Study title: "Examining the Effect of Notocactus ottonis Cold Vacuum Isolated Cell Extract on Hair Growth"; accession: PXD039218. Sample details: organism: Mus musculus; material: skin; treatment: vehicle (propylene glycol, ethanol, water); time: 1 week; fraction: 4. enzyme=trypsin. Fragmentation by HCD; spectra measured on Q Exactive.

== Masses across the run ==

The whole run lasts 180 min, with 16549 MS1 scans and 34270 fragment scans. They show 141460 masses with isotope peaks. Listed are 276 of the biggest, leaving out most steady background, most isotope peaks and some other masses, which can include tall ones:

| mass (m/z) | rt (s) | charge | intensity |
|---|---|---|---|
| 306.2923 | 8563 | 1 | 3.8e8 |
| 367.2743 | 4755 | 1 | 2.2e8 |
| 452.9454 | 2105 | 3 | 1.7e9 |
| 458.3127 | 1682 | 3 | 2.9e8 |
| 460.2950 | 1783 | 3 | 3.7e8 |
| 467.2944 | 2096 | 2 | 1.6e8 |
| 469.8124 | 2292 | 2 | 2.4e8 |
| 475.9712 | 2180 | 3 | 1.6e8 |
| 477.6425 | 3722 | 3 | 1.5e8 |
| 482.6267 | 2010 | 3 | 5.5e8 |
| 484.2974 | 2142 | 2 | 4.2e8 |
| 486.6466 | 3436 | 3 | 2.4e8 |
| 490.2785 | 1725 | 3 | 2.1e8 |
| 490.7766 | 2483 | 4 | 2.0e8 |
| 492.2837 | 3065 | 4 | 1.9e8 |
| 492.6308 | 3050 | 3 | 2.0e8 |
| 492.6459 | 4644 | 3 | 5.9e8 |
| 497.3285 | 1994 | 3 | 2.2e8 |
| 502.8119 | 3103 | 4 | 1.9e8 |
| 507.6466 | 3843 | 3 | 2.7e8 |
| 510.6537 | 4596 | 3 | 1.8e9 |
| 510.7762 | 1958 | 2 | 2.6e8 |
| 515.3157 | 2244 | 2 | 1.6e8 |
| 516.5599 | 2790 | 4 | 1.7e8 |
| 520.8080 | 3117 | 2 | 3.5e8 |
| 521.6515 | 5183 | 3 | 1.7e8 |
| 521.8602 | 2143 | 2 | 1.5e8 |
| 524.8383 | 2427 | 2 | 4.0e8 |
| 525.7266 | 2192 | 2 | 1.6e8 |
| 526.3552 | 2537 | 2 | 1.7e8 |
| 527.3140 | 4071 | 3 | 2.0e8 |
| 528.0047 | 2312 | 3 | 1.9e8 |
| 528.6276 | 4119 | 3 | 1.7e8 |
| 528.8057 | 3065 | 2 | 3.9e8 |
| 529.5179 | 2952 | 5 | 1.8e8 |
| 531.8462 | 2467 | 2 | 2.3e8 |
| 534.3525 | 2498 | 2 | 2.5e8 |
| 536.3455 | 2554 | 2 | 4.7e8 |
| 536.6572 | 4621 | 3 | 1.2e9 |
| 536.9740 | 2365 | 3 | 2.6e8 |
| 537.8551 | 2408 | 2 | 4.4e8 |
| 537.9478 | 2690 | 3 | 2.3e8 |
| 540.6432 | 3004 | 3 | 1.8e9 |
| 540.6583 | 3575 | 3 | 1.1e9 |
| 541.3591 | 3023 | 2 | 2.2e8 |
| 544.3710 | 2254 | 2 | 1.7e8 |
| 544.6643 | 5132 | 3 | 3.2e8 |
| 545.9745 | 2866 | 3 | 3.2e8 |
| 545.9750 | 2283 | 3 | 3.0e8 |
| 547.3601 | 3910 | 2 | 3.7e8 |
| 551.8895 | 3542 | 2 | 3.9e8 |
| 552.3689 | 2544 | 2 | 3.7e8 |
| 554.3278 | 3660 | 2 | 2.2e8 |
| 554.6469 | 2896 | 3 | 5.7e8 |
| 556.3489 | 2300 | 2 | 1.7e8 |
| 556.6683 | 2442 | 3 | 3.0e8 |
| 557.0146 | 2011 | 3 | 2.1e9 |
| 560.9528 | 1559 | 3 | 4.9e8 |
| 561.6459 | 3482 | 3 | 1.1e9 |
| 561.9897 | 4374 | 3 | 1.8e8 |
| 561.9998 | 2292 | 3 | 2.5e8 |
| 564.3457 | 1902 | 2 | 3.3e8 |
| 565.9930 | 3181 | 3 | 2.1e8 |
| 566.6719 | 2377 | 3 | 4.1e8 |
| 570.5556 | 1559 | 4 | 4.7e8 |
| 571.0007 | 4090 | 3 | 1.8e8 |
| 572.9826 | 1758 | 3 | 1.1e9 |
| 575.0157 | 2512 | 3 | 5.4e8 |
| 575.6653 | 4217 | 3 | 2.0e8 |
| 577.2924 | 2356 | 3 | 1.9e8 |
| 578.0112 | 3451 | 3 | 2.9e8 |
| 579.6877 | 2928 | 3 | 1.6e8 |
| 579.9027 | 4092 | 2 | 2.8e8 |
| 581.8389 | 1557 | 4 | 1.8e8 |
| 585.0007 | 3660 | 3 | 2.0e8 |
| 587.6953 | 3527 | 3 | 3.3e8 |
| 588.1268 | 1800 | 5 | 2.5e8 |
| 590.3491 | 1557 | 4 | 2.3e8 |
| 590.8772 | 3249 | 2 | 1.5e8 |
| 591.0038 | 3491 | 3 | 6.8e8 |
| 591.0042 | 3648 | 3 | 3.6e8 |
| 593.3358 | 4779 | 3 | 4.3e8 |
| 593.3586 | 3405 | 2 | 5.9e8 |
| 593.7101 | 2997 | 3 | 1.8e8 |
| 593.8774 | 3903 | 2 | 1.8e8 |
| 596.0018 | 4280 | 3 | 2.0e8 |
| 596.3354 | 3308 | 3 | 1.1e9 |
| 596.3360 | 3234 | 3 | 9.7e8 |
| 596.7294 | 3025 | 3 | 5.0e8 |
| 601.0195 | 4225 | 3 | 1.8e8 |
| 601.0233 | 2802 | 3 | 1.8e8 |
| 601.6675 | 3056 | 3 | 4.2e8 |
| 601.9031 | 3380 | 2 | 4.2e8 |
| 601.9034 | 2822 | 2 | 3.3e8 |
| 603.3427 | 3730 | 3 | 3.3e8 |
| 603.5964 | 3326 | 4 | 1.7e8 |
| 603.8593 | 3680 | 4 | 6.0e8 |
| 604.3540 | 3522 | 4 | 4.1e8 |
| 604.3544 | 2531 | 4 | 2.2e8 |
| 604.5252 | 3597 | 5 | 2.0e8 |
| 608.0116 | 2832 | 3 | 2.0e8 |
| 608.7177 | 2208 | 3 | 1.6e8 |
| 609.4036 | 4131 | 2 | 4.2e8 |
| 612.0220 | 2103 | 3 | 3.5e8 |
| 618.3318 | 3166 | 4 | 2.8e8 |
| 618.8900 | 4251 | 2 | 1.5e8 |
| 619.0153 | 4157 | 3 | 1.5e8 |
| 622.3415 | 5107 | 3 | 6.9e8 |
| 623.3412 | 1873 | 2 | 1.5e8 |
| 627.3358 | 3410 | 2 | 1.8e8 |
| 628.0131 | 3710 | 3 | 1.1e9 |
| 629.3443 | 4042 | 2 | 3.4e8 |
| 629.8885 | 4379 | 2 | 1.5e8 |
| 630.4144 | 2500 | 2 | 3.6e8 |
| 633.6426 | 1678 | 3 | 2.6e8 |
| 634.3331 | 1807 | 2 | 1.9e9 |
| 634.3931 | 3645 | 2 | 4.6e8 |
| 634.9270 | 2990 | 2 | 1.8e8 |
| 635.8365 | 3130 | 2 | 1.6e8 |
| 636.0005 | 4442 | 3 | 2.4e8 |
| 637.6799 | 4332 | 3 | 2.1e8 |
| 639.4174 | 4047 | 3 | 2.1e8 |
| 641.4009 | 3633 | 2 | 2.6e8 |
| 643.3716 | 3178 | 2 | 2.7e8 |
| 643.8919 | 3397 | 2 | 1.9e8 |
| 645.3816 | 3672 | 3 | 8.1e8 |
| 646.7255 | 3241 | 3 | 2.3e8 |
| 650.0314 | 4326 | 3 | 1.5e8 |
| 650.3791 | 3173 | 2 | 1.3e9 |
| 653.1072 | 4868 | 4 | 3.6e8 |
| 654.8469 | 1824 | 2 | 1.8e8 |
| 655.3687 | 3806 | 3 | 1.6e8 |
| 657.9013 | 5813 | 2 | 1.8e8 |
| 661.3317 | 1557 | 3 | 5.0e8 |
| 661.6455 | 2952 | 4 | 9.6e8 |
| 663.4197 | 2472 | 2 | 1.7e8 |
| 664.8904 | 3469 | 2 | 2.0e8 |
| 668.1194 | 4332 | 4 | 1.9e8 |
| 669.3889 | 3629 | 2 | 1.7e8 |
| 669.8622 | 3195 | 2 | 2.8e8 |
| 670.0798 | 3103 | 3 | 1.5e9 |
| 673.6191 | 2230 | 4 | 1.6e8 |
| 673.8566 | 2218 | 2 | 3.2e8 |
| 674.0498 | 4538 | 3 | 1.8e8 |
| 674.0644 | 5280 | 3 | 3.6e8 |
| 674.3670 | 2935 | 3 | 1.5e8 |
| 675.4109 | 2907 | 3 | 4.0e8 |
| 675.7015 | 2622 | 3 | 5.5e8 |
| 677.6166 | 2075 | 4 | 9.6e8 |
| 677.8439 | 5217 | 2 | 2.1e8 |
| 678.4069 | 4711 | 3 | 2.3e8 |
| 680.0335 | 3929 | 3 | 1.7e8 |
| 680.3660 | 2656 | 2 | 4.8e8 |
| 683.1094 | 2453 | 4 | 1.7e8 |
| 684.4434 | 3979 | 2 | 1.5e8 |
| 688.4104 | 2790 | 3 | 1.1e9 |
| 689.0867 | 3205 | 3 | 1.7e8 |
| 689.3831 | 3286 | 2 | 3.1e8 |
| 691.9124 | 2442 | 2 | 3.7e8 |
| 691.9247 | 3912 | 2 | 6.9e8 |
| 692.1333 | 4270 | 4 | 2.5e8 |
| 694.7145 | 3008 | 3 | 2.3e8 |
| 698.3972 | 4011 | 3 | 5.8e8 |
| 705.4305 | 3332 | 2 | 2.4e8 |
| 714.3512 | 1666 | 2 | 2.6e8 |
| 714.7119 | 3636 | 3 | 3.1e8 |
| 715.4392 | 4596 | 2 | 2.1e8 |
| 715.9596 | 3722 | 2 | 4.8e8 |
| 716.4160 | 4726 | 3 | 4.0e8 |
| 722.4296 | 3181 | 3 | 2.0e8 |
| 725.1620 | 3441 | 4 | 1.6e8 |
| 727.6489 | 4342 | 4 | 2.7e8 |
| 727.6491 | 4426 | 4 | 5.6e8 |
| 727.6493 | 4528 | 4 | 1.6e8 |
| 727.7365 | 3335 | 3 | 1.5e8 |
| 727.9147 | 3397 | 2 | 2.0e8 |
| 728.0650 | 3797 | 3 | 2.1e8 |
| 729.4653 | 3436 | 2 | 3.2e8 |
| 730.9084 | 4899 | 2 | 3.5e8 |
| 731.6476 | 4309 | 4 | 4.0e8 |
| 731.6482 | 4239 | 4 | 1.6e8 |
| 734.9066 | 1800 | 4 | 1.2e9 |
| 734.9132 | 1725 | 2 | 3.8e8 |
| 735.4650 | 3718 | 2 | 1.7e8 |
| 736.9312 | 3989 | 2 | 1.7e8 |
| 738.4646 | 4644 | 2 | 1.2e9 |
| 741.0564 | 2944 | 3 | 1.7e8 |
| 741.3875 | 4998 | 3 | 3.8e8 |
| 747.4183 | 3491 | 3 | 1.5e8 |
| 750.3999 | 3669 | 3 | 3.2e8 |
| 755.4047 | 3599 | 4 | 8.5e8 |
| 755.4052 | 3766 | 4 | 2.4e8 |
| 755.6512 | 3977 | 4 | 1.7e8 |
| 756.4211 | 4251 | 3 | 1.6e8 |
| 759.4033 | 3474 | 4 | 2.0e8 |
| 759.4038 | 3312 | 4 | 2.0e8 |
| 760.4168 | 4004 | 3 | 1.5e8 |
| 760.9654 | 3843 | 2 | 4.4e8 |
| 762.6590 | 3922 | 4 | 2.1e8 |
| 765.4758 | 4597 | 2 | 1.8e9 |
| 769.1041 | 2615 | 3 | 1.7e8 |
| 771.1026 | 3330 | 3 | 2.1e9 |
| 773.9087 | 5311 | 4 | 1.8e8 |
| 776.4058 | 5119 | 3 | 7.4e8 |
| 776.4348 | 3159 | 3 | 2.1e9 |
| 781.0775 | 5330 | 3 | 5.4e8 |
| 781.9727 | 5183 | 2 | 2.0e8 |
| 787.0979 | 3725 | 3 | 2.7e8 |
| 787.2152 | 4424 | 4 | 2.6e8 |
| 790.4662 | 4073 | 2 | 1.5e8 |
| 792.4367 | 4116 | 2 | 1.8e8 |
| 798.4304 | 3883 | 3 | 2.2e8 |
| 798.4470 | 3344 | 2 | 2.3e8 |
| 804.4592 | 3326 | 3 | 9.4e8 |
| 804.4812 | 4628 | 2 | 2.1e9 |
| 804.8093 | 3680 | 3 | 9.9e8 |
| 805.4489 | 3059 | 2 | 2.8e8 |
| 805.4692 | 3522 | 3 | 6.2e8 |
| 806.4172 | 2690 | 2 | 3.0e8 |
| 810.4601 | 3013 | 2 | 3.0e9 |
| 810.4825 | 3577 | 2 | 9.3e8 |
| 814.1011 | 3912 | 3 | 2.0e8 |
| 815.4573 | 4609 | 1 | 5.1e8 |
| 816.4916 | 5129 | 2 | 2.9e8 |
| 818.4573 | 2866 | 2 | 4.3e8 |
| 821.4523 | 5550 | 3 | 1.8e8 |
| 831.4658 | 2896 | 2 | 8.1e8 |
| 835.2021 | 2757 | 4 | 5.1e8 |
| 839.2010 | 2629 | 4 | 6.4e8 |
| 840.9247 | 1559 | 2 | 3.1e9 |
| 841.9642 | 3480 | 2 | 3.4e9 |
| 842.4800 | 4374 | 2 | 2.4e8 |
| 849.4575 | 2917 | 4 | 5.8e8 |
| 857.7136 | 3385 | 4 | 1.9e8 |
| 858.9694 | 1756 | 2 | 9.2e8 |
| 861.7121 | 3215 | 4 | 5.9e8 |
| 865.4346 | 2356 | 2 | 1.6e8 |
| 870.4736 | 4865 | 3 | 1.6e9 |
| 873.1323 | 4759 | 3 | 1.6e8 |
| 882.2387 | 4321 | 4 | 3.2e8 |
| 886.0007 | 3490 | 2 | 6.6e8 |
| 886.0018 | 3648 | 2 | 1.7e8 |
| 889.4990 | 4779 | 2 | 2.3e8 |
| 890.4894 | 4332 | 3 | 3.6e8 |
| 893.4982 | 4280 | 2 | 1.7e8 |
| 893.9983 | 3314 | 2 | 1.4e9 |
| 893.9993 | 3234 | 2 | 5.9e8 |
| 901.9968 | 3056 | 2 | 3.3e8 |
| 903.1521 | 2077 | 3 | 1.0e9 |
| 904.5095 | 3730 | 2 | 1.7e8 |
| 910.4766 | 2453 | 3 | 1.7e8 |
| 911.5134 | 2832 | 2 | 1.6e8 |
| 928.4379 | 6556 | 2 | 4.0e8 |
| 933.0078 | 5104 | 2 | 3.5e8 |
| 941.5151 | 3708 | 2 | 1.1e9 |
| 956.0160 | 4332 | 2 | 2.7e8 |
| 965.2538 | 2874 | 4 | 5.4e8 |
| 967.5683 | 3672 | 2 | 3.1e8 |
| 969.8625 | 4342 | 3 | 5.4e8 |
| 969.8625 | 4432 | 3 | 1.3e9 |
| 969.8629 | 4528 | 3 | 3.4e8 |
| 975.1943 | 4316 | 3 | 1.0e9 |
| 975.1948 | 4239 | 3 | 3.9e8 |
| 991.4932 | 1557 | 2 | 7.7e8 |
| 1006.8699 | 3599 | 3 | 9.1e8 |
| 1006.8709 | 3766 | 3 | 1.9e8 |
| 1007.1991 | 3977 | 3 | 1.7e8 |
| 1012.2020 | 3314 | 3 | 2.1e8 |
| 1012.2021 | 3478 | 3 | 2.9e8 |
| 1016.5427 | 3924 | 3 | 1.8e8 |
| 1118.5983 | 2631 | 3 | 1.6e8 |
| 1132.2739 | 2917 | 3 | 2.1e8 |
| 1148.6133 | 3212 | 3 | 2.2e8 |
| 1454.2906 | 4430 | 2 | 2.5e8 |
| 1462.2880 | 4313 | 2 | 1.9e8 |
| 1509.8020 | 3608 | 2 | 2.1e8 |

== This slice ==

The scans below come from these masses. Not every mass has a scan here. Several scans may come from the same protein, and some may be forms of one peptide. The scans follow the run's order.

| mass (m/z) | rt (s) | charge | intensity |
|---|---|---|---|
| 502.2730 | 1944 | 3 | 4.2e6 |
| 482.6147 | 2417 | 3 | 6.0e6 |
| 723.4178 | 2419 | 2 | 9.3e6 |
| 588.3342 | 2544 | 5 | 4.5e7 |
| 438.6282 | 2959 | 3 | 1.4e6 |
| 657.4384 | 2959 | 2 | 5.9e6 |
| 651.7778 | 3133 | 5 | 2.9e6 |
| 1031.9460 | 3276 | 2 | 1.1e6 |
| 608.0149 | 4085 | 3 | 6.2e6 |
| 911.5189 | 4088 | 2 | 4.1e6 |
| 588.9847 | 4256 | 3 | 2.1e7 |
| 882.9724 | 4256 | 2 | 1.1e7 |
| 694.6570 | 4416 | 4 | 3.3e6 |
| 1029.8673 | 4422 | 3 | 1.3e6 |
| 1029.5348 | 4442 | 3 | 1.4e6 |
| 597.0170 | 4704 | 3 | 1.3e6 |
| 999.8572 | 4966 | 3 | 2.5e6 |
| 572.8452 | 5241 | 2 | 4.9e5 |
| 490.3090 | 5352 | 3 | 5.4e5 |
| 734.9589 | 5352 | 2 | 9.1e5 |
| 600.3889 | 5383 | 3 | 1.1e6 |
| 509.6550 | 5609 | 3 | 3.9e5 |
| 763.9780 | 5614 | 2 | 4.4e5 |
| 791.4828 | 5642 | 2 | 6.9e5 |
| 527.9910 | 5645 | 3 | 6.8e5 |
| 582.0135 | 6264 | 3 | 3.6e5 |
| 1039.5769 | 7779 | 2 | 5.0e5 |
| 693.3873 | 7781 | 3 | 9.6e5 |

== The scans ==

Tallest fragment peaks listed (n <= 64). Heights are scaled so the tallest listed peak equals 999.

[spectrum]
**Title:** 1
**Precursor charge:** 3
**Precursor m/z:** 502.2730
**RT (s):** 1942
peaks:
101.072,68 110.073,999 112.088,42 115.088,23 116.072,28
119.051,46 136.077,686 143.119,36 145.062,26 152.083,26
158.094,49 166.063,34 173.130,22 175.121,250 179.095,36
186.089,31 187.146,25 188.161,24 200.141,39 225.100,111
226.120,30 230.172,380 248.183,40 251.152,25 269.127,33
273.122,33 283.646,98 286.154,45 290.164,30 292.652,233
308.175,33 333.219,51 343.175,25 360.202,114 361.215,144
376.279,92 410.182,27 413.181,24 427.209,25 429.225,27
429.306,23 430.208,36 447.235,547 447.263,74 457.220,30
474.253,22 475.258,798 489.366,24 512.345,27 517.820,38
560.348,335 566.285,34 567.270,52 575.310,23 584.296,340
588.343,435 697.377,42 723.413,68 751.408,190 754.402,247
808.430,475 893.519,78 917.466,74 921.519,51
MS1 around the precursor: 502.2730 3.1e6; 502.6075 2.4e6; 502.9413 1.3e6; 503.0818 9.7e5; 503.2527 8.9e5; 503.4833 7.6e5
Leading candidate: [TMT6plex]-MNLYGIHSGQR (0.99)
Protein: Tenascin XB (Tnxb, A0A5F8MPH8, Mus musculus)
Peaks accounted for:
175.121 → y1
360.202 → y3
447.235 → y4
584.296 → y5
292.652 → y5²⁺
697.377 → y6
754.402 → y7
917.466 → y8
361.215 → b1
475.258 → b2
588.343 → b3
751.408 → b4
808.430 → b5
921.519 → b6
158.094 → y1-NH3
286.154 → y2-NH3
343.175 → y3-NH3
429.225 → y4-H2O
430.208 → y4-NH3
566.285 → y5-H2O
567.270 → y5-NH3
283.646 → y5-H2O²⁺
333.219 → a1
447.263 → a2
560.348 → a3
723.413 → a4
893.519 → a6
145.062 → int SG
186.089 → int GQ
225.100 → int HS
251.152 → int IH
273.122 → int SGQ
308.175 → int GIH
410.182 → int HSGQ
101.072 → Imm-Q
110.073 → Imm-H
112.088 → Imm-R-NH3
136.077 → Imm-Y
230.172 → cleaved tag

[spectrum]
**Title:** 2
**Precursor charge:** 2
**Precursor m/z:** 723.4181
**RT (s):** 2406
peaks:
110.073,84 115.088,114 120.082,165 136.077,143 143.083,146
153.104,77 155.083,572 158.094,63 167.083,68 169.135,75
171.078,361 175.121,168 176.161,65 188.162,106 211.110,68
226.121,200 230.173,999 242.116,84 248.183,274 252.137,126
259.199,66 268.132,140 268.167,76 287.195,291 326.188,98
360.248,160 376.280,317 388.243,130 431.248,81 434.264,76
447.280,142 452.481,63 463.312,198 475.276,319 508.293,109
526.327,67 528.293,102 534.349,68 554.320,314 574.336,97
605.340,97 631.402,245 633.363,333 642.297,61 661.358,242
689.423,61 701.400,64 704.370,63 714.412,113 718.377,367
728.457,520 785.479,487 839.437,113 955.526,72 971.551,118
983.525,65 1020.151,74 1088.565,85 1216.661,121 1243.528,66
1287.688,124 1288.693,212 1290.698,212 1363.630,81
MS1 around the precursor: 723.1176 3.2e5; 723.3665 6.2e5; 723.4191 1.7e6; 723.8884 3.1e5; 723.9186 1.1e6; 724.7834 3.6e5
Leading candidate: [TMT6plex]-GTSWGPPASK[TMT6plex] (0.99)
Protein: Tenascin XB (Tnxb, A0A5F8MPH8, Mus musculus)
Peaks accounted for:
376.280 → y1
463.312 → y2
534.349 → y3
631.402 → y4
728.457 → y5
785.479 → y6
287.195 → b1
388.243 → b2
475.276 → b3
661.358 → b4
718.377 → b5
983.525 → b8
259.199 → a1
360.248 → a2
447.280 → a3
633.363 → a4
955.526 → a8
714.412 → precursor-H2O²⁺
252.137 → int GPP
230.173 → cleaved tag

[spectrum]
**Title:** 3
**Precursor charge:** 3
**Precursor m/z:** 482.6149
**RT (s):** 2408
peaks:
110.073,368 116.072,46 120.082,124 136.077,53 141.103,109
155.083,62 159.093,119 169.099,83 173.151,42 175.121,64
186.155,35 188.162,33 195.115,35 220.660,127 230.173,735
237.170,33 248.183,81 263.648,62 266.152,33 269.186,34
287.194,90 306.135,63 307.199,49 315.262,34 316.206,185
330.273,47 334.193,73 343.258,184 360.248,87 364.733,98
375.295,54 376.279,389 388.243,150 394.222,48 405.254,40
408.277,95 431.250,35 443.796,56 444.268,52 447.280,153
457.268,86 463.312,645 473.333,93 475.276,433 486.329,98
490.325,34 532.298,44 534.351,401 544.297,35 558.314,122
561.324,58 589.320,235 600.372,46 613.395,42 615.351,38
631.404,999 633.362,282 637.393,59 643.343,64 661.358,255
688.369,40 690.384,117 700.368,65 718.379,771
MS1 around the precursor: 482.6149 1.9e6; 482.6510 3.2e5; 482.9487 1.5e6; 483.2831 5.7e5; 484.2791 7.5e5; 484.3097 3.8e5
Same neutral mass as scan 2, in a different charge state and at about the same time. Recurring here: that scan's b2, b3, b4, b5, y1, y2, y3 and y4.
Leading candidate: [TMT6plex]-GTSWGPPASK[TMT6plex] (0.99)
Protein: Tenascin XB (Tnxb, A0A5F8MPH8, Mus musculus)
Peaks accounted for:
376.279 → y1
463.312 → y2
534.351 → y3
631.404 → y4
316.206 → y4²⁺
364.733 → y5²⁺
287.194 → b1
388.243 → b2
475.276 → b3
661.358 → b4
718.379 → b5
613.395 → y4-H2O
307.199 → y4-H2O²⁺
457.268 → b3-H2O
643.343 → b4-H2O
700.368 → b5-H2O
360.248 → a2
447.280 → a3
633.362 → a4
690.384 → a5
141.103 → int PA-CO
155.083 → int GP
169.099 → int PA
195.115 → int PP
266.152 → int PPA
159.093 → Imm-W
230.173 → cleaved tag

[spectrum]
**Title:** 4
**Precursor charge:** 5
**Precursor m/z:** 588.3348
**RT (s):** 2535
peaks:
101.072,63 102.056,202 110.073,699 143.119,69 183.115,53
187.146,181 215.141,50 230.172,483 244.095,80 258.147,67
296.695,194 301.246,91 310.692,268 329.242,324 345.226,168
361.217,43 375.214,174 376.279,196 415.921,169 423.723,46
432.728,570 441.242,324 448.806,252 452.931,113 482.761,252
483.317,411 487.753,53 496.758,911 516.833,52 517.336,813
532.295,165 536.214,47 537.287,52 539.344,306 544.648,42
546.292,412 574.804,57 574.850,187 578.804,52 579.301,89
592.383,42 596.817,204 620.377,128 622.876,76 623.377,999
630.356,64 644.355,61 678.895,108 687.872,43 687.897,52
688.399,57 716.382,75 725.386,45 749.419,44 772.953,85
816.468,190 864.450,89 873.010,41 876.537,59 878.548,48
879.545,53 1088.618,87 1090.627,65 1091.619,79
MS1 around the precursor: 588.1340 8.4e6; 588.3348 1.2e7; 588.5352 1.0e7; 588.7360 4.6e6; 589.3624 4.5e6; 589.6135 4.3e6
Leading candidate: [TMT6plex]-VPGHEDQVTISGLEPDHK[TMT6plex]YK[TMT6plex] at M+1 (0.99)
Protein: Tenascin XB (Tnxb, A0A5F8MPH8, Mus musculus)
Peaks accounted for:
376.279 → y1
539.344 → y2
448.806 → y3²⁺
517.336 → y4²⁺
345.226 → y4³⁺
574.850 → y5²⁺
623.377 → y6²⁺
415.921 → y6³⁺
687.897 → y7²⁺
772.953 → y9²⁺
816.468 → y10²⁺
544.648 → y10³⁺
873.010 → y11²⁺
329.242 → b1
483.317 → b3
620.377 → b4
310.692 → b4²⁺
749.419 → b5
375.214 → b5²⁺
864.450 → b6
432.728 → b6²⁺
496.758 → b7²⁺
546.292 → b8²⁺
596.817 → b9²⁺
725.386 → b12²⁺
678.895 → y7-H2O²⁺
423.723 → b6-H2O²⁺
487.753 → b7-H2O²⁺
537.287 → b8-H2O²⁺
644.355 → b10-H2O²⁺
687.872 → b11-H2O²⁺
716.382 → b12-H2O²⁺
301.246 → a1
592.383 → a4
187.146 → int TI-CO
215.141 → int TI
244.095 → int DQ
258.147 → int ISG
536.214 → int PGHED
101.072 → Imm-Q
102.056 → Imm-E
110.073 → Imm-H
230.172 → cleaved tag
688.399 → y7²⁺ M+1

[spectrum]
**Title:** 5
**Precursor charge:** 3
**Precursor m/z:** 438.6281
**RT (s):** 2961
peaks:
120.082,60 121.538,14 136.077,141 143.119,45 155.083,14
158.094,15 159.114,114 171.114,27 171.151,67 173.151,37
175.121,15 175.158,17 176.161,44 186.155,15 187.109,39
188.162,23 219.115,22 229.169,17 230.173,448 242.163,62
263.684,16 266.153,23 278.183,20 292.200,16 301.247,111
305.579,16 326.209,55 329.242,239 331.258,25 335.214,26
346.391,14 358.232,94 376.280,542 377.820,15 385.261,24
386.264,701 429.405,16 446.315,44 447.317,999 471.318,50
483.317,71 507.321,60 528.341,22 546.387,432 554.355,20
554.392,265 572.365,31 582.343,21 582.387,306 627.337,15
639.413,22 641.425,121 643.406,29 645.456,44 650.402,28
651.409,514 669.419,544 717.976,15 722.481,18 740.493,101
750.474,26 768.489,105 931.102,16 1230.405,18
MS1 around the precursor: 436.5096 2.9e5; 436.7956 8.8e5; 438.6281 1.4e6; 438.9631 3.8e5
Leading candidate: [TMT6plex]-VGPVSVVAK[TMT6plex] (0.99)
Protein: Tenascin XB (Tnxb, A0A5F8MPH8, Mus musculus)
Peaks accounted for:
376.280 → y1
447.317 → y2
546.387 → y3
645.456 → y4
329.242 → b1
386.264 → b2
483.317 → b3
582.387 → b4
669.419 → b5
768.489 → b6
358.232 → y5-NH3²⁺
651.409 → b5-H2O
750.474 → b6-H2O
301.247 → a1
554.392 → a4
641.425 → a5
740.493 → a6
143.119 → int VA-CO
155.083 → int GP
159.114 → int VS-CO
171.114 → int VA
187.109 → int VS
230.173 → cleaved tag

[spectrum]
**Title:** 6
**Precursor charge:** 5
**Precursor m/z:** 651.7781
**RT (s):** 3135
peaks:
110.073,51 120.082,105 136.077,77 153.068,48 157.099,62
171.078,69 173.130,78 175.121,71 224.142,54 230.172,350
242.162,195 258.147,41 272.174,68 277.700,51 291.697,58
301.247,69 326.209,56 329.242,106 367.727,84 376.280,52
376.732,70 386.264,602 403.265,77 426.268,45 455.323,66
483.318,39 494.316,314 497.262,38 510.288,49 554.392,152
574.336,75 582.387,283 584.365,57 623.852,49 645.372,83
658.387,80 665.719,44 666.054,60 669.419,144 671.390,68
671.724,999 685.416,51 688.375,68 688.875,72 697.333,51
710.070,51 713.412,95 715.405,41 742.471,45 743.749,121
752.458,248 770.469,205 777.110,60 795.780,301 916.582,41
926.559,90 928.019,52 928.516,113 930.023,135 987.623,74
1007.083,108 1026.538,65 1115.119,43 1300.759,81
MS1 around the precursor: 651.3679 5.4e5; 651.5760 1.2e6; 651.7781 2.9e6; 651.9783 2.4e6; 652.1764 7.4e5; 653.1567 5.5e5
Leading candidate: [TMT6plex]-VGPVSTVGVTDPK[TMT6plex]EEPTDASSLK[TMT6plex]PR at M+1 (0.99)
Protein: Tenascin XB (Tnxb, A0A5F8MPH8, Mus musculus)
Peaks accounted for:
175.121 → y1
272.174 → y2
916.582 → y6
987.623 → y7
494.316 → y7²⁺
1300.759 → y10
715.405 → y11²⁺
1007.083 → y14²⁺
671.724 → y14³⁺
710.070 → y15³⁺
1115.119 → y16²⁺
743.749 → y16³⁺
795.780 → y18³⁺
329.242 → b1
386.264 → b2
483.318 → b3
582.387 → b4
669.419 → b5
770.469 → b6
926.559 → b8
752.458 → b6-H2O
301.247 → a1
455.323 → a3
554.392 → a4
742.471 → a6
157.099 → int VG
258.147 → int TVG
584.365 → int PK[TMT6plex]E
713.412 → int PK[TMT6plex]EE
230.172 → cleaved tag

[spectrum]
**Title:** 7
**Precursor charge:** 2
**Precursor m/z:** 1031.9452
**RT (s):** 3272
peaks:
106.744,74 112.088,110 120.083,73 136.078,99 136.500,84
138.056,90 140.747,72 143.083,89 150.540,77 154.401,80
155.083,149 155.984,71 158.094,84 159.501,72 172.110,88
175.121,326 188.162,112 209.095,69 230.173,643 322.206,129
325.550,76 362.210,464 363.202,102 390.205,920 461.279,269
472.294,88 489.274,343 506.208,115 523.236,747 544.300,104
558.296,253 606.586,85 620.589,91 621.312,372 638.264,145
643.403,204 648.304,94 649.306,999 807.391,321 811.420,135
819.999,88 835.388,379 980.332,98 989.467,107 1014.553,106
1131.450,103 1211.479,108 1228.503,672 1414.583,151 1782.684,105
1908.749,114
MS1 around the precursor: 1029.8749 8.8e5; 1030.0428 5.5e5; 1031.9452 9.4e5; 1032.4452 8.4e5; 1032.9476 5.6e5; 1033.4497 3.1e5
Leading candidate: [TMT6plex]-C[Carbamidomethyl]VC[Carbamidomethyl]WPGYSGEDC[Carbamidomethyl]STR (0.99)
Protein: Tenascin XB (Tnxb, A0A5F8MPH8, Mus musculus)
Peaks accounted for:
175.121 → y1
363.202 → y3
523.236 → y4
638.264 → y5
1131.450 → y10
1228.503 → y11
1414.583 → y12
390.205 → b1
489.274 → b2
649.306 → b3
835.388 → b4
989.467 → b6
158.094 → y1-NH3
506.208 → y4-NH3
1211.479 → y11-NH3
362.210 → a1
461.279 → a2
621.312 → a3
807.391 → a4
155.083 → int PG
112.088 → Imm-R-NH3
136.078 → Imm-Y
230.173 → cleaved tag

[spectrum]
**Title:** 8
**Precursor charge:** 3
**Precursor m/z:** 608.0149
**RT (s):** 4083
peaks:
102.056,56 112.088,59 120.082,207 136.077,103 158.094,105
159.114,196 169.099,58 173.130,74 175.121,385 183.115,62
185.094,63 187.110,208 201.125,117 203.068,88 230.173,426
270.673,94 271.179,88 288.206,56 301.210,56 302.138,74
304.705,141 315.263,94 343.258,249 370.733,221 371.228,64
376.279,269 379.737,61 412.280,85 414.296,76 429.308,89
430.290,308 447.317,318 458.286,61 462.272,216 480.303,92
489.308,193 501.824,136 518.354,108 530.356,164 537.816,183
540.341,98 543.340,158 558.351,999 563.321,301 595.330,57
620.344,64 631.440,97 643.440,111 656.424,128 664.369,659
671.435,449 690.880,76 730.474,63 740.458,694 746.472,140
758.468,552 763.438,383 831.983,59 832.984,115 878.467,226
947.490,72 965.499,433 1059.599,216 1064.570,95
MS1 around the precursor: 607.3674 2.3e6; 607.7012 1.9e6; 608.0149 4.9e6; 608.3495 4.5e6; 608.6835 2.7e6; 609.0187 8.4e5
Leading candidate: [TMT6plex]-LSQLSVSDVTTSSLR (0.99)
Protein: Tenascin XB (Tnxb, A0A5F8MPH8, Mus musculus)
Peaks accounted for:
175.121 → y1
288.206 → y2
462.272 → y4
563.321 → y5
664.369 → y6
763.438 → y7
878.467 → y8
965.499 → y9
1064.570 → y10
343.258 → b1
430.290 → b2
558.351 → b3
671.435 → b4
758.468 → b5
1059.599 → b8
158.094 → y1-NH3
271.179 → y2-NH3
947.490 → y9-H2O
412.280 → b2-H2O
540.341 → b3-H2O
740.458 → b5-H2O
315.263 → a1
530.356 → a3
643.440 → a4
730.474 → a5
159.114 → int SV-CO
169.099 → int SV-H2O
173.130 → int LS-CO
183.115 → int LS-H2O
187.110 → int SV
201.125 → int LS
203.068 → int SD
302.138 → int VSD
112.088 → Imm-R-NH3
230.173 → cleaved tag

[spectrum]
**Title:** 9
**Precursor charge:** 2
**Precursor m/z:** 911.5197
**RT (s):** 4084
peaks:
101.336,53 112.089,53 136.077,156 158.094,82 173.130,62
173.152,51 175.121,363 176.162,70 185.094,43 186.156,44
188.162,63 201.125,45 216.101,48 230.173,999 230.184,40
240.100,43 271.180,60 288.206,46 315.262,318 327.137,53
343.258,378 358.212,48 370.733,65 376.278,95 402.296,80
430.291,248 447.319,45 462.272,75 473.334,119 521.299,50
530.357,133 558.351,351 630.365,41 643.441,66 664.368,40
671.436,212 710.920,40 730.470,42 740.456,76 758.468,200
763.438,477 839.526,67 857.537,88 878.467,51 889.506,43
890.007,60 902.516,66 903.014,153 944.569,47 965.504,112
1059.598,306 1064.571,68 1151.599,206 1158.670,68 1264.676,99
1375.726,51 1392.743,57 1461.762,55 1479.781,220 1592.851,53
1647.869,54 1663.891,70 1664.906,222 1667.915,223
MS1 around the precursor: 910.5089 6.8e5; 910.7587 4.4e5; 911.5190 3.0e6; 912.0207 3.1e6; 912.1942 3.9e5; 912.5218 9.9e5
The same neutral mass as scan 8, at another charge and at about the same time. Recurring here: that scan's y1, y2, y4, y6, y7, y8, y9 and y10.
Leading candidate: [TMT6plex]-LSQLSVSDVTTSSLR (0.99)
Protein: Tenascin XB (Tnxb, A0A5F8MPH8, Mus musculus)
Peaks accounted for:
175.121 → y1
288.206 → y2
462.272 → y4
664.368 → y6
763.438 → y7
878.467 → y8
965.504 → y9
1064.571 → y10
1151.599 → y11
1264.676 → y12
1392.743 → y13
1479.781 → y14
343.258 → b1
430.291 → b2
558.351 → b3
671.436 → b4
758.468 → b5
857.537 → b6
944.569 → b7
1059.598 → b8
1158.670 → b9
158.094 → y1-NH3
271.180 → y2-NH3
358.212 → y3-NH3
1375.726 → y13-NH3
1461.762 → y14-H2O
740.456 → b5-H2O
839.526 → b6-H2O
315.262 → a1
402.296 → a2
530.357 → a3
643.441 → a4
730.470 → a5
902.516 → precursor-H2O²⁺
903.014 → precursor-NH3²⁺
173.130 → int LS-CO
201.125 → int LS
216.101 → int SQ
112.089 → Imm-R-NH3
230.173 → cleaved tag

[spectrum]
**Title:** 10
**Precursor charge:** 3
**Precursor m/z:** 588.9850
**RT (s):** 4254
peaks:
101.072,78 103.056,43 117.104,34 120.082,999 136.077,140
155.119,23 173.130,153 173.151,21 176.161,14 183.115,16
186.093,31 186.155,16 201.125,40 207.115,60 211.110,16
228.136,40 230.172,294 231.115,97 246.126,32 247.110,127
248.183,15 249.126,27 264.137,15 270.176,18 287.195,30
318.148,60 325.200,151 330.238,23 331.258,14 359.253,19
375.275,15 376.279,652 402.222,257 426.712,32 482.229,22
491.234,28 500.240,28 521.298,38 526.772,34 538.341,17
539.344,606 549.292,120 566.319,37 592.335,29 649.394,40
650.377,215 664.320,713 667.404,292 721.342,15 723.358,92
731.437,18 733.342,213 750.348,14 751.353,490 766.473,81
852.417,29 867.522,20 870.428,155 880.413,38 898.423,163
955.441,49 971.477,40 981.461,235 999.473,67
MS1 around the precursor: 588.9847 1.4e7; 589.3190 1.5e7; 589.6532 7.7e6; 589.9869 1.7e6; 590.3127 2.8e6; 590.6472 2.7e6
Leading candidate: [TMT6plex]-GDFDSFTVQYK[TMT6plex] (0.99)
Protein: Tenascin XB (Tnxb, A0A5F8MPH8, Mus musculus)
Peaks accounted for:
376.279 → y1
539.344 → y2
270.176 → y2²⁺
667.404 → y3
766.473 → y4
867.522 → y5
287.195 → b1
402.222 → b2
549.292 → b3
664.320 → b4
751.353 → b5
898.423 → b6
999.473 → b7
359.253 → y1-NH3
649.394 → y3-H2O
650.377 → y3-NH3
733.342 → b5-H2O
880.413 → b6-H2O
981.461 → b7-H2O
521.298 → a3
723.358 → a5
870.428 → a6
971.477 → a7
173.130 → int TV-CO
183.115 → int TV-H2O
201.125 → int TV
228.136 → int VQ
231.115 → int FT-H2O
249.126 → int FT
101.072 → Imm-Q
120.082 → Imm-F
136.077 → Imm-Y
230.172 → cleaved tag

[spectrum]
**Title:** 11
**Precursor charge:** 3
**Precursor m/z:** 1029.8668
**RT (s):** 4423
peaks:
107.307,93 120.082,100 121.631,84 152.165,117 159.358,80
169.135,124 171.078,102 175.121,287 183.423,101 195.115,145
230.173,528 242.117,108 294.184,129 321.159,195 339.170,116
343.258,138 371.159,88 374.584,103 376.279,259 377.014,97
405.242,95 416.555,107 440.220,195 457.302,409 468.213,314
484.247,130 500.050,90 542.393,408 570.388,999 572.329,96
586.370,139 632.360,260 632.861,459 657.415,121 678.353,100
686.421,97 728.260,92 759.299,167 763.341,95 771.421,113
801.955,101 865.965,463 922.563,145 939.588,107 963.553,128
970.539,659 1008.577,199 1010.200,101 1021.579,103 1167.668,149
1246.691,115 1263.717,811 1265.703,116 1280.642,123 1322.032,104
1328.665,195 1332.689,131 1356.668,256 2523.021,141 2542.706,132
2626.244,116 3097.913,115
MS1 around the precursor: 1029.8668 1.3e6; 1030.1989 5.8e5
Leading candidate: [TMT6plex]-INLPPSAGC[Carbamidomethyl]GC[Carbamidomethyl]PPGSEPPVPASEVQALR at M+1 (0.90)
Protein: Tenascin XB (Tnxb, A0A5F8MPH8, Mus musculus)
Peaks accounted for:
175.121 → y1
586.370 → y5
970.539 → y9
1263.717 → y12
632.360 → y12²⁺
865.965 → y17²⁺
343.258 → b1
457.302 → b2
570.388 → b3
922.563 → b7
1356.668 → b11
1246.691 → y12-NH3
542.393 → a3
195.115 → int PP
242.117 → int PGS
294.184 → int PPV
339.170 → int PPGS
371.159 → int PGSE
468.213 → int PPGSE
484.247 → int PASEV
230.173 → cleaved tag
632.861 → y12²⁺ M+1

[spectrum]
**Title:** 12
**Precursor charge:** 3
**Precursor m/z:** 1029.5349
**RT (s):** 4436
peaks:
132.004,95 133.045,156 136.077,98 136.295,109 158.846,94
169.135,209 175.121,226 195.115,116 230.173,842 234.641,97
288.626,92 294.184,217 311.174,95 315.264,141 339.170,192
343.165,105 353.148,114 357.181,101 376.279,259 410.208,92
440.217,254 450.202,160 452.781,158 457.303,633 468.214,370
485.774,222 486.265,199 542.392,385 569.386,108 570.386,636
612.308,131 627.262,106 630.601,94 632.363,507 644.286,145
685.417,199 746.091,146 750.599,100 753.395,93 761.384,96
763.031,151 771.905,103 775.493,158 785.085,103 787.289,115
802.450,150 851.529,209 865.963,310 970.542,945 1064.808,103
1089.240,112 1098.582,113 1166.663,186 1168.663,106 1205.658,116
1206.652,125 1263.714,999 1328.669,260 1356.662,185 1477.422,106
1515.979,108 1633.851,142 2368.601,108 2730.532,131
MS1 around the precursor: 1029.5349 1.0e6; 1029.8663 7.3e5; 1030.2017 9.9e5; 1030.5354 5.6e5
Leading candidate: [TMT6plex]-INLPPSAGC[Carbamidomethyl]GC[Carbamidomethyl]PPGSEPPVPASEVQALR (0.90)
Protein: Tenascin XB (Tnxb, A0A5F8MPH8, Mus musculus)
Peaks accounted for:
175.121 → y1
802.450 → y7
970.542 → y9
485.774 → y9²⁺
1166.663 → y11
1263.714 → y12
632.363 → y12²⁺
865.963 → y17²⁺
457.303 → b2
570.386 → b3
851.529 → b6
1356.662 → b11
315.264 → a1
542.392 → a3
195.115 → int PP
294.184 → int PPV
339.170 → int PPGS
357.181 → int EVQ
410.208 → int PPSAG
468.214 → int PPGSE
612.308 → int PASEVQ
133.045 → Imm-C(cam)
230.173 → cleaved tag

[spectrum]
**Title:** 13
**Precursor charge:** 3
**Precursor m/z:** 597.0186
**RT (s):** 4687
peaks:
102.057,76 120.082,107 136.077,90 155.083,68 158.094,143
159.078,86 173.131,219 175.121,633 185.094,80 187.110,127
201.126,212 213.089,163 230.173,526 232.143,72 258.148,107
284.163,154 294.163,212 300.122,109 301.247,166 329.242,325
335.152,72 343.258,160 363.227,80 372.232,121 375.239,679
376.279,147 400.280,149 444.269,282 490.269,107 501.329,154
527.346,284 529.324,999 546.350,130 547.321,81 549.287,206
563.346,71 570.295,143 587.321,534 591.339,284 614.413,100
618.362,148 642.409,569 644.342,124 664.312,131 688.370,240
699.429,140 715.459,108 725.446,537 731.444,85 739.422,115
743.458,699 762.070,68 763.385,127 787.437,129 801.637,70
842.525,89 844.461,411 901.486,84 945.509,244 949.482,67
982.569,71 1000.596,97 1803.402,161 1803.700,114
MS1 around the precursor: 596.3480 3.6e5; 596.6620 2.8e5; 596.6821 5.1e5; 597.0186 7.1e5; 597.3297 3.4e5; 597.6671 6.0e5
Leading candidate: [TMT6plex]-LGELTVTGVTPDSLR at M+2 (0.99)
Protein: Tenascin XB (Tnxb, A0A5F8MPH8, Mus musculus)
Peaks accounted for:
175.121 → y1
375.239 → y3
490.269 → y4
587.321 → y5
294.163 → y5²⁺
688.370 → y6
787.437 → y7
844.461 → y8
945.509 → y9
343.258 → b1
400.280 → b2
529.324 → b3
642.409 → b4
743.458 → b5
842.525 → b6
1000.596 → b8
158.094 → y1-NH3
570.295 → y5-NH3
725.446 → b5-H2O
501.329 → a3
614.413 → a4
715.459 → a5
159.078 → int TG
173.131 → int TV-CO
185.094 → int PD-CO
201.126 → int TV
213.089 → int PD
258.148 → int VTG
300.122 → int PDS
102.057 → Imm-E
230.173 → cleaved tag

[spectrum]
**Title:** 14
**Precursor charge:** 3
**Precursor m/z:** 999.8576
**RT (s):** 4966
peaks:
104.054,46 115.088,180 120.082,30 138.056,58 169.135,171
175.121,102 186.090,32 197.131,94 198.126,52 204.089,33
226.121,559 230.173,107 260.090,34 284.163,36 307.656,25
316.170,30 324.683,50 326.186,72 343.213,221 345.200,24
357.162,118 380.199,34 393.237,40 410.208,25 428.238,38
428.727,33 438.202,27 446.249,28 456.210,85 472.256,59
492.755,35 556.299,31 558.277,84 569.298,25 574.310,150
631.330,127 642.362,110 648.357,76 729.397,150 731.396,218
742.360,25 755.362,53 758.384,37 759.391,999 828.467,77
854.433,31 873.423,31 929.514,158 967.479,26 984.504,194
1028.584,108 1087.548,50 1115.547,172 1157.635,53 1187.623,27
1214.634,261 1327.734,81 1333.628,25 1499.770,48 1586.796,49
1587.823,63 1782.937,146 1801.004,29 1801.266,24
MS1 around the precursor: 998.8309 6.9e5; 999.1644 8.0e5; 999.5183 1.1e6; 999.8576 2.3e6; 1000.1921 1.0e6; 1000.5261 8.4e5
Leading candidate: [TMT6plex]-DTQGQPQMVPVSGDLGEVTVSGLEPAR at M+1 (0.99)
Protein: Tenascin XB (Tnxb, A0A5F8MPH8, Mus musculus)
Peaks accounted for:
175.121 → y1
343.213 → y3
472.256 → y4
642.362 → y6
729.397 → y7
828.467 → y8
929.514 → y9
1028.584 → y10
1157.635 → y11
1327.734 → y13
1782.937 → y18
345.200 → b1
446.249 → b2
574.310 → b3
631.330 → b4
759.391 → b5
984.504 → b7
1115.547 → b8
326.186 → y3-NH3
428.238 → b2-H2O
556.299 → b3-H2O
742.360 → b5-NH3
967.479 → b7-NH3
731.396 → a5
1087.548 → a8
169.135 → int VP-CO
186.090 → int QG
197.131 → int VP
198.126 → int QP-CO
226.121 → int QP
260.090 → int SGD
284.163 → int PVS
357.162 → int PQM
456.210 → int PVSGD
569.298 → int PVSGDL
104.054 → Imm-M
230.173 → cleaved tag

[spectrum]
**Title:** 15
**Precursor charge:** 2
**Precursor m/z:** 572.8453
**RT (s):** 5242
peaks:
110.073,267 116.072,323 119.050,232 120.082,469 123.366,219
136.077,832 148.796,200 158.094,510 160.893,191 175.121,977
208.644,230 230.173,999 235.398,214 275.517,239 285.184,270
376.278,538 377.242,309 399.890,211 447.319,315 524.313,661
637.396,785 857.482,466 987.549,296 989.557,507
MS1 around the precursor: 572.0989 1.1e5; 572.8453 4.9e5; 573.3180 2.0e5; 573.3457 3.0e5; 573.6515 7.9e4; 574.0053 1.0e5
Leading candidate: [TMT6plex]-FFLYGLR (0.95)
Protein: Tenascin XB (Tnxb, A0A5F8MPH8, Mus musculus)
Peaks accounted for:
175.121 → y1
377.242 → b1
524.313 → b2
637.396 → b3
857.482 → b5
158.094 → y1-NH3
120.082 → Imm-F
136.077 → Imm-Y
230.173 → cleaved tag

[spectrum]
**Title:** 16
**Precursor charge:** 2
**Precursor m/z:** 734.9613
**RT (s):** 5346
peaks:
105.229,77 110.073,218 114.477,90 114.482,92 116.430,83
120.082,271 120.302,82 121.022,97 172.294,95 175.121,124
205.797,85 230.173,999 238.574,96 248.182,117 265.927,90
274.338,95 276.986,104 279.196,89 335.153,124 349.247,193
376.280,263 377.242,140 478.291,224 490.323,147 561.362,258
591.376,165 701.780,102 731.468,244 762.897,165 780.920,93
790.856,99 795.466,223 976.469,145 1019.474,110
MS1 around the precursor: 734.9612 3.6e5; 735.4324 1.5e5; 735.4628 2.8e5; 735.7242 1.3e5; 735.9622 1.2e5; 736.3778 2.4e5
Leading candidate: [TMT6plex]-FTLFGIANK[TMT6plex] (0.99)
Protein: Tenascin XB (Tnxb, A0A5F8MPH8, Mus musculus)
Peaks accounted for:
376.280 → y1
490.323 → y2
561.362 → y3
731.468 → y5
377.242 → b1
478.291 → b2
591.376 → b3
795.466 → b5
349.247 → a1
120.082 → Imm-F
230.173 → cleaved tag

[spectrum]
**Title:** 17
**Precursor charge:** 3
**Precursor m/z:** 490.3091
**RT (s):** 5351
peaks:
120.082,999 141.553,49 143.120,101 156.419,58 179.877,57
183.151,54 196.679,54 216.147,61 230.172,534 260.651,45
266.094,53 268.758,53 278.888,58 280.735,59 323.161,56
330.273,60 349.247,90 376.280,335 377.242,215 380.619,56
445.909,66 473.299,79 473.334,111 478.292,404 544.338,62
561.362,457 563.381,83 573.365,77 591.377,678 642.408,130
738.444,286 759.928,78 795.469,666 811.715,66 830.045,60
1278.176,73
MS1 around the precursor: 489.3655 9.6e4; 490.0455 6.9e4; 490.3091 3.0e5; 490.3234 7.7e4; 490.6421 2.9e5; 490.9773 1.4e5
Same neutral mass as scan 16, at another charge and at about the same time. Shared peaks include that scan's b1, b2, b3, b5, y1 and y3.
Leading candidate: [TMT6plex]-FTLFGIANK[TMT6plex] (0.99)
Protein: Tenascin XB (Tnxb, A0A5F8MPH8, Mus musculus)
Peaks accounted for:
376.280 → y1
561.362 → y3
377.242 → b1
478.292 → b2
591.377 → b3
738.444 → b4
795.469 → b5
473.299 → y2-NH3
544.338 → y3-NH3
573.365 → b3-H2O
349.247 → a1
563.381 → a3
120.082 → Imm-F
230.172 → cleaved tag

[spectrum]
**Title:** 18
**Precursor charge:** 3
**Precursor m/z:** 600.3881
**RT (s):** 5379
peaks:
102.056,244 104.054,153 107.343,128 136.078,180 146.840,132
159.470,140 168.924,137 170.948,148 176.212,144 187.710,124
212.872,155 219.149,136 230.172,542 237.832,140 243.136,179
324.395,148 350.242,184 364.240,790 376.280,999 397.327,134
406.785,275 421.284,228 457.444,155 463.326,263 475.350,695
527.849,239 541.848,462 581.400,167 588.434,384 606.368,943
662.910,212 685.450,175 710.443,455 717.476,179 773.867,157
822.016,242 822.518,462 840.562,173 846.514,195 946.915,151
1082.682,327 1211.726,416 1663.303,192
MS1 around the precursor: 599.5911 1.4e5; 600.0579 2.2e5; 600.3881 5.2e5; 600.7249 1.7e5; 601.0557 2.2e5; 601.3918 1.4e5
Leading candidate: [TMT6plex]-VRLEILEELVK[TMT6plex] (0.90)
Protein: Tenascin XB (Tnxb, A0A5F8MPH8, Mus musculus)
Peaks accounted for:
376.280 → y1
475.350 → y2
588.434 → y3
717.476 → y4
846.514 → y5
364.240 → b4²⁺
840.562 → b5
1082.682 → b7
541.848 → b7²⁺
1211.726 → b8
606.368 → b8²⁺
662.910 → b9²⁺
350.242 → y4-H2O²⁺
527.849 → y7-H2O²⁺
581.400 → b3-NH3
710.443 → b4-NH3
243.136 → int LE
102.056 → Imm-E
230.172 → cleaved tag

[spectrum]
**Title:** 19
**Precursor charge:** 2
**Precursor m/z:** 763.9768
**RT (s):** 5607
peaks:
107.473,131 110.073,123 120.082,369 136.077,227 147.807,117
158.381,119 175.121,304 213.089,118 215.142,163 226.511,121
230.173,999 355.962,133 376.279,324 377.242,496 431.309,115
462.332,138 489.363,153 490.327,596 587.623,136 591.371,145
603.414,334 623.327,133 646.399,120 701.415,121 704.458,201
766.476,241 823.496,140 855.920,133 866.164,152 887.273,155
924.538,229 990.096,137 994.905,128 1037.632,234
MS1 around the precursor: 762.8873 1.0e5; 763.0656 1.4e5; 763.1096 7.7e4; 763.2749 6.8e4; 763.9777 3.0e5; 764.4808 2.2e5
Leading candidate: [TMT6plex]-FLLYGLTGGK[TMT6plex] (0.99)
Protein: Tenascin XB (Tnxb, A0A5F8MPH8, Mus musculus)
Peaks accounted for:
376.279 → y1
591.371 → y4
704.458 → y5
924.538 → y7
377.242 → b1
490.327 → b2
603.414 → b3
766.476 → b4
823.496 → b5
1037.632 → b7
462.332 → a2
215.142 → int LT
120.082 → Imm-F
136.077 → Imm-Y
230.173 → cleaved tag

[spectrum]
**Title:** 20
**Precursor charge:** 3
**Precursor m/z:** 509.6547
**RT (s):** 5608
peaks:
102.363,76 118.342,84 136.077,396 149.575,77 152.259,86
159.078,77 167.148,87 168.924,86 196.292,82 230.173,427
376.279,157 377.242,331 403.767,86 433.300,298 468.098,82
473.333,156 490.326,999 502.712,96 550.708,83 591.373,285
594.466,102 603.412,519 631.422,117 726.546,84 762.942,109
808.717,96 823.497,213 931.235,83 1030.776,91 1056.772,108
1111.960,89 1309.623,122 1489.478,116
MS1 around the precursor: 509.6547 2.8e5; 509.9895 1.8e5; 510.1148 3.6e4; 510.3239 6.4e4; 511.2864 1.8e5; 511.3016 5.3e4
Same neutral mass as scan 19, in a different charge state and at about the same time. The peaks in common include scan 19's b1, b2, b3, b5, y1 and y4.
Leading candidate: [TMT6plex]-FLLYGLTGGK[TMT6plex] (0.99)
Protein: Tenascin XB (Tnxb, A0A5F8MPH8, Mus musculus)
Peaks accounted for:
376.279 → y1
433.300 → y2
591.373 → y4
377.242 → b1
490.326 → b2
603.412 → b3
823.497 → b5
159.078 → int TG
136.077 → Imm-Y
230.173 → cleaved tag

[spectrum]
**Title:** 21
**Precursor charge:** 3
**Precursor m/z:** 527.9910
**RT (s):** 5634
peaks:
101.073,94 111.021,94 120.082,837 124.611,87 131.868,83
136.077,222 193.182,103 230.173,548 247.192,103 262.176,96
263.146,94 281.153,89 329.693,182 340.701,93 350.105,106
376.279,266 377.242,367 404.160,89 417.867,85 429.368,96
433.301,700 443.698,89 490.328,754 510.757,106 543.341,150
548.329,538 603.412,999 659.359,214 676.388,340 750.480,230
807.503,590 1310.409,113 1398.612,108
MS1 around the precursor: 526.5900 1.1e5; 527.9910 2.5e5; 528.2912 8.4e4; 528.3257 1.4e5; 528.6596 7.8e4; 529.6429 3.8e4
Leading candidate: [TMT6plex]-FLLFGVQDGK[TMT6plex] (0.99)
Protein: Tenascin XB (Tnxb, A0A5F8MPH8, Mus musculus)
Peaks accounted for:
376.279 → y1
433.301 → y2
548.329 → y3
676.388 → y4
377.242 → b1
490.328 → b2
603.412 → b3
750.480 → b4
807.503 → b5
659.359 → y4-NH3
329.693 → y4-H2O²⁺
101.073 → Imm-Q
120.082 → Imm-F
230.173 → cleaved tag

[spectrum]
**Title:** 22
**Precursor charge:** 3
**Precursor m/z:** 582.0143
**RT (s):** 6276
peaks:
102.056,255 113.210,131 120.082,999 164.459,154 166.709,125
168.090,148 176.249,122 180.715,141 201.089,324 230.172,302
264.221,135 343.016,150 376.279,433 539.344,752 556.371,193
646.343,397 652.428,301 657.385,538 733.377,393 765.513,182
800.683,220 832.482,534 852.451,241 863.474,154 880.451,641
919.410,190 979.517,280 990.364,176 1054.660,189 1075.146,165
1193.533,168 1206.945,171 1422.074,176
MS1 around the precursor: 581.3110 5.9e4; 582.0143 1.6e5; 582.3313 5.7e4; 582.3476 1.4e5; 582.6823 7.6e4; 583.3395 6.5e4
Leading candidate: [TMT6plex]-GPFDSFVILYK[TMT6plex] (0.99)
Protein: Tenascin XB (Tnxb, A0A5F8MPH8, Mus musculus)
Peaks accounted for:
376.279 → y1
539.344 → y2
652.428 → y3
765.513 → y4
646.343 → b4
733.377 → b5
880.451 → b6
979.517 → b7
852.451 → a6
120.082 → Imm-F
230.172 → cleaved tag

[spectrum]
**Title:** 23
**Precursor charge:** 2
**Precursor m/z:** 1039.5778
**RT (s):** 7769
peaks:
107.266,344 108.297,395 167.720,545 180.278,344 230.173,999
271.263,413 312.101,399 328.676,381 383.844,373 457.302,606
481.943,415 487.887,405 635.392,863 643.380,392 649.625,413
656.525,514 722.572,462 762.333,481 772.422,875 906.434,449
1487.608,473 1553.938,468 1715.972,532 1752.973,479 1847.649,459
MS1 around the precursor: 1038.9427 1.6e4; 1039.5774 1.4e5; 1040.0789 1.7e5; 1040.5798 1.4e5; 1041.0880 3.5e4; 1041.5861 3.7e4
Leading candidate: [TMT6plex]-LNWEAPLGAFDSFLLR (0.90)
Protein: Tenascin XB (Tnxb, A0A5F8MPH8, Mus musculus)
Peaks accounted for:
635.392 → y5
457.302 → b2
643.380 → b3
772.422 → b4
230.173 → cleaved tag

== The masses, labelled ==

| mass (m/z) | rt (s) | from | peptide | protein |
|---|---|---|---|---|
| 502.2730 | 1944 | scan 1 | [TMT6plex]-MNLYGIHSGQR | Tnxb |
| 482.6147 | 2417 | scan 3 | [TMT6plex]-GTSWGPPASK[TMT6plex] | Tnxb |
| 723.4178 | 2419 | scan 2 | [TMT6plex]-GTSWGPPASK[TMT6plex] | Tnxb |
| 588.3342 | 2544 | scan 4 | [TMT6plex]-VPGHEDQVTISGLEPDHK[TMT6plex]YK[TMT6plex] at M+1 | Tnxb |
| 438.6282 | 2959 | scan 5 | [TMT6plex]-VGPVSVVAK[TMT6plex] | Tnxb |
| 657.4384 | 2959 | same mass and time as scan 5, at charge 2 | [TMT6plex]-VGPVSVVAK[TMT6plex] | Tnxb |
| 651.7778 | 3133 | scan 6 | [TMT6plex]-VGPVSTVGVTDPK[TMT6plex]EEPTDASSLK[TMT6plex]PR at M+1 | Tnxb |
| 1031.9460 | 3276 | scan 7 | [TMT6plex]-C[Carbamidomethyl]VC[Carbamidomethyl]WPGYSGEDC[Carbamidomethyl]STR | Tnxb |
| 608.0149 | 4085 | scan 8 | [TMT6plex]-LSQLSVSDVTTSSLR | Tnxb |
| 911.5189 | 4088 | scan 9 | [TMT6plex]-LSQLSVSDVTTSSLR | Tnxb |
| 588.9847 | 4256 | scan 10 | [TMT6plex]-GDFDSFTVQYK[TMT6plex] | Tnxb |
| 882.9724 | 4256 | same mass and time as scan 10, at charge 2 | [TMT6plex]-GDFDSFTVQYK[TMT6plex] | Tnxb |
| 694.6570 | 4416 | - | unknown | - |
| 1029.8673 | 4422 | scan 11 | [TMT6plex]-INLPPSAGC[Carbamidomethyl]GC[Carbamidomethyl]PPGSEPPVPASEVQALR at M+1 | Tnxb |
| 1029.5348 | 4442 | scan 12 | [TMT6plex]-INLPPSAGC[Carbamidomethyl]GC[Carbamidomethyl]PPGSEPPVPASEVQALR | Tnxb |
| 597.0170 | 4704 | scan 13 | [TMT6plex]-LGELTVTGVTPDSLR at M+2 | Tnxb |
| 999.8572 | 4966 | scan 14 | [TMT6plex]-DTQGQPQMVPVSGDLGEVTVSGLEPAR at M+1 | Tnxb |
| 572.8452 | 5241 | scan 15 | [TMT6plex]-FFLYGLR | Tnxb |
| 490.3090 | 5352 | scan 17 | [TMT6plex]-FTLFGIANK[TMT6plex] | Tnxb |
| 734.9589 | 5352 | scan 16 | [TMT6plex]-FTLFGIANK[TMT6plex] | Tnxb |
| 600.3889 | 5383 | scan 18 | [TMT6plex]-VRLEILEELVK[TMT6plex] | Tnxb |
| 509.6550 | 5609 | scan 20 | [TMT6plex]-FLLYGLTGGK[TMT6plex] | Tnxb |
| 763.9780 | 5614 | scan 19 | [TMT6plex]-FLLYGLTGGK[TMT6plex] | Tnxb |
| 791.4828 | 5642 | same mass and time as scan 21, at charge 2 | [TMT6plex]-FLLFGVQDGK[TMT6plex] | Tnxb |
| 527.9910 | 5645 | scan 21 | [TMT6plex]-FLLFGVQDGK[TMT6plex] | Tnxb |
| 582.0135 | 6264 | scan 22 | [TMT6plex]-GPFDSFVILYK[TMT6plex] | Tnxb |
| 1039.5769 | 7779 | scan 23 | [TMT6plex]-LNWEAPLGAFDSFLLR | Tnxb |
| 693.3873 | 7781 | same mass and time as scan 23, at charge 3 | [TMT6plex]-LNWEAPLGAFDSFLLR | Tnxb |

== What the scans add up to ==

- Scans 1, 2, 3, 4, 5, 6, 7, 8, 9, 10, 11, 12, 13, 14, 15, 16, 17, 18, 19, 20, 21, 22 and 23: 18 peptides of Tenascin XB (Tnxb, A0A5F8MPH8, Mus musculus). These scans cover residues 66-104, 344-358, 812-821, 1453-1461, 1487-1501, 1509-1519, 1561-1569, 1641-1671, 1728-1738, 1966-1975, 2494-2518, 3414-3440, 3631-3640, 3734-3740 and 3770-3800 of its 4356 residues.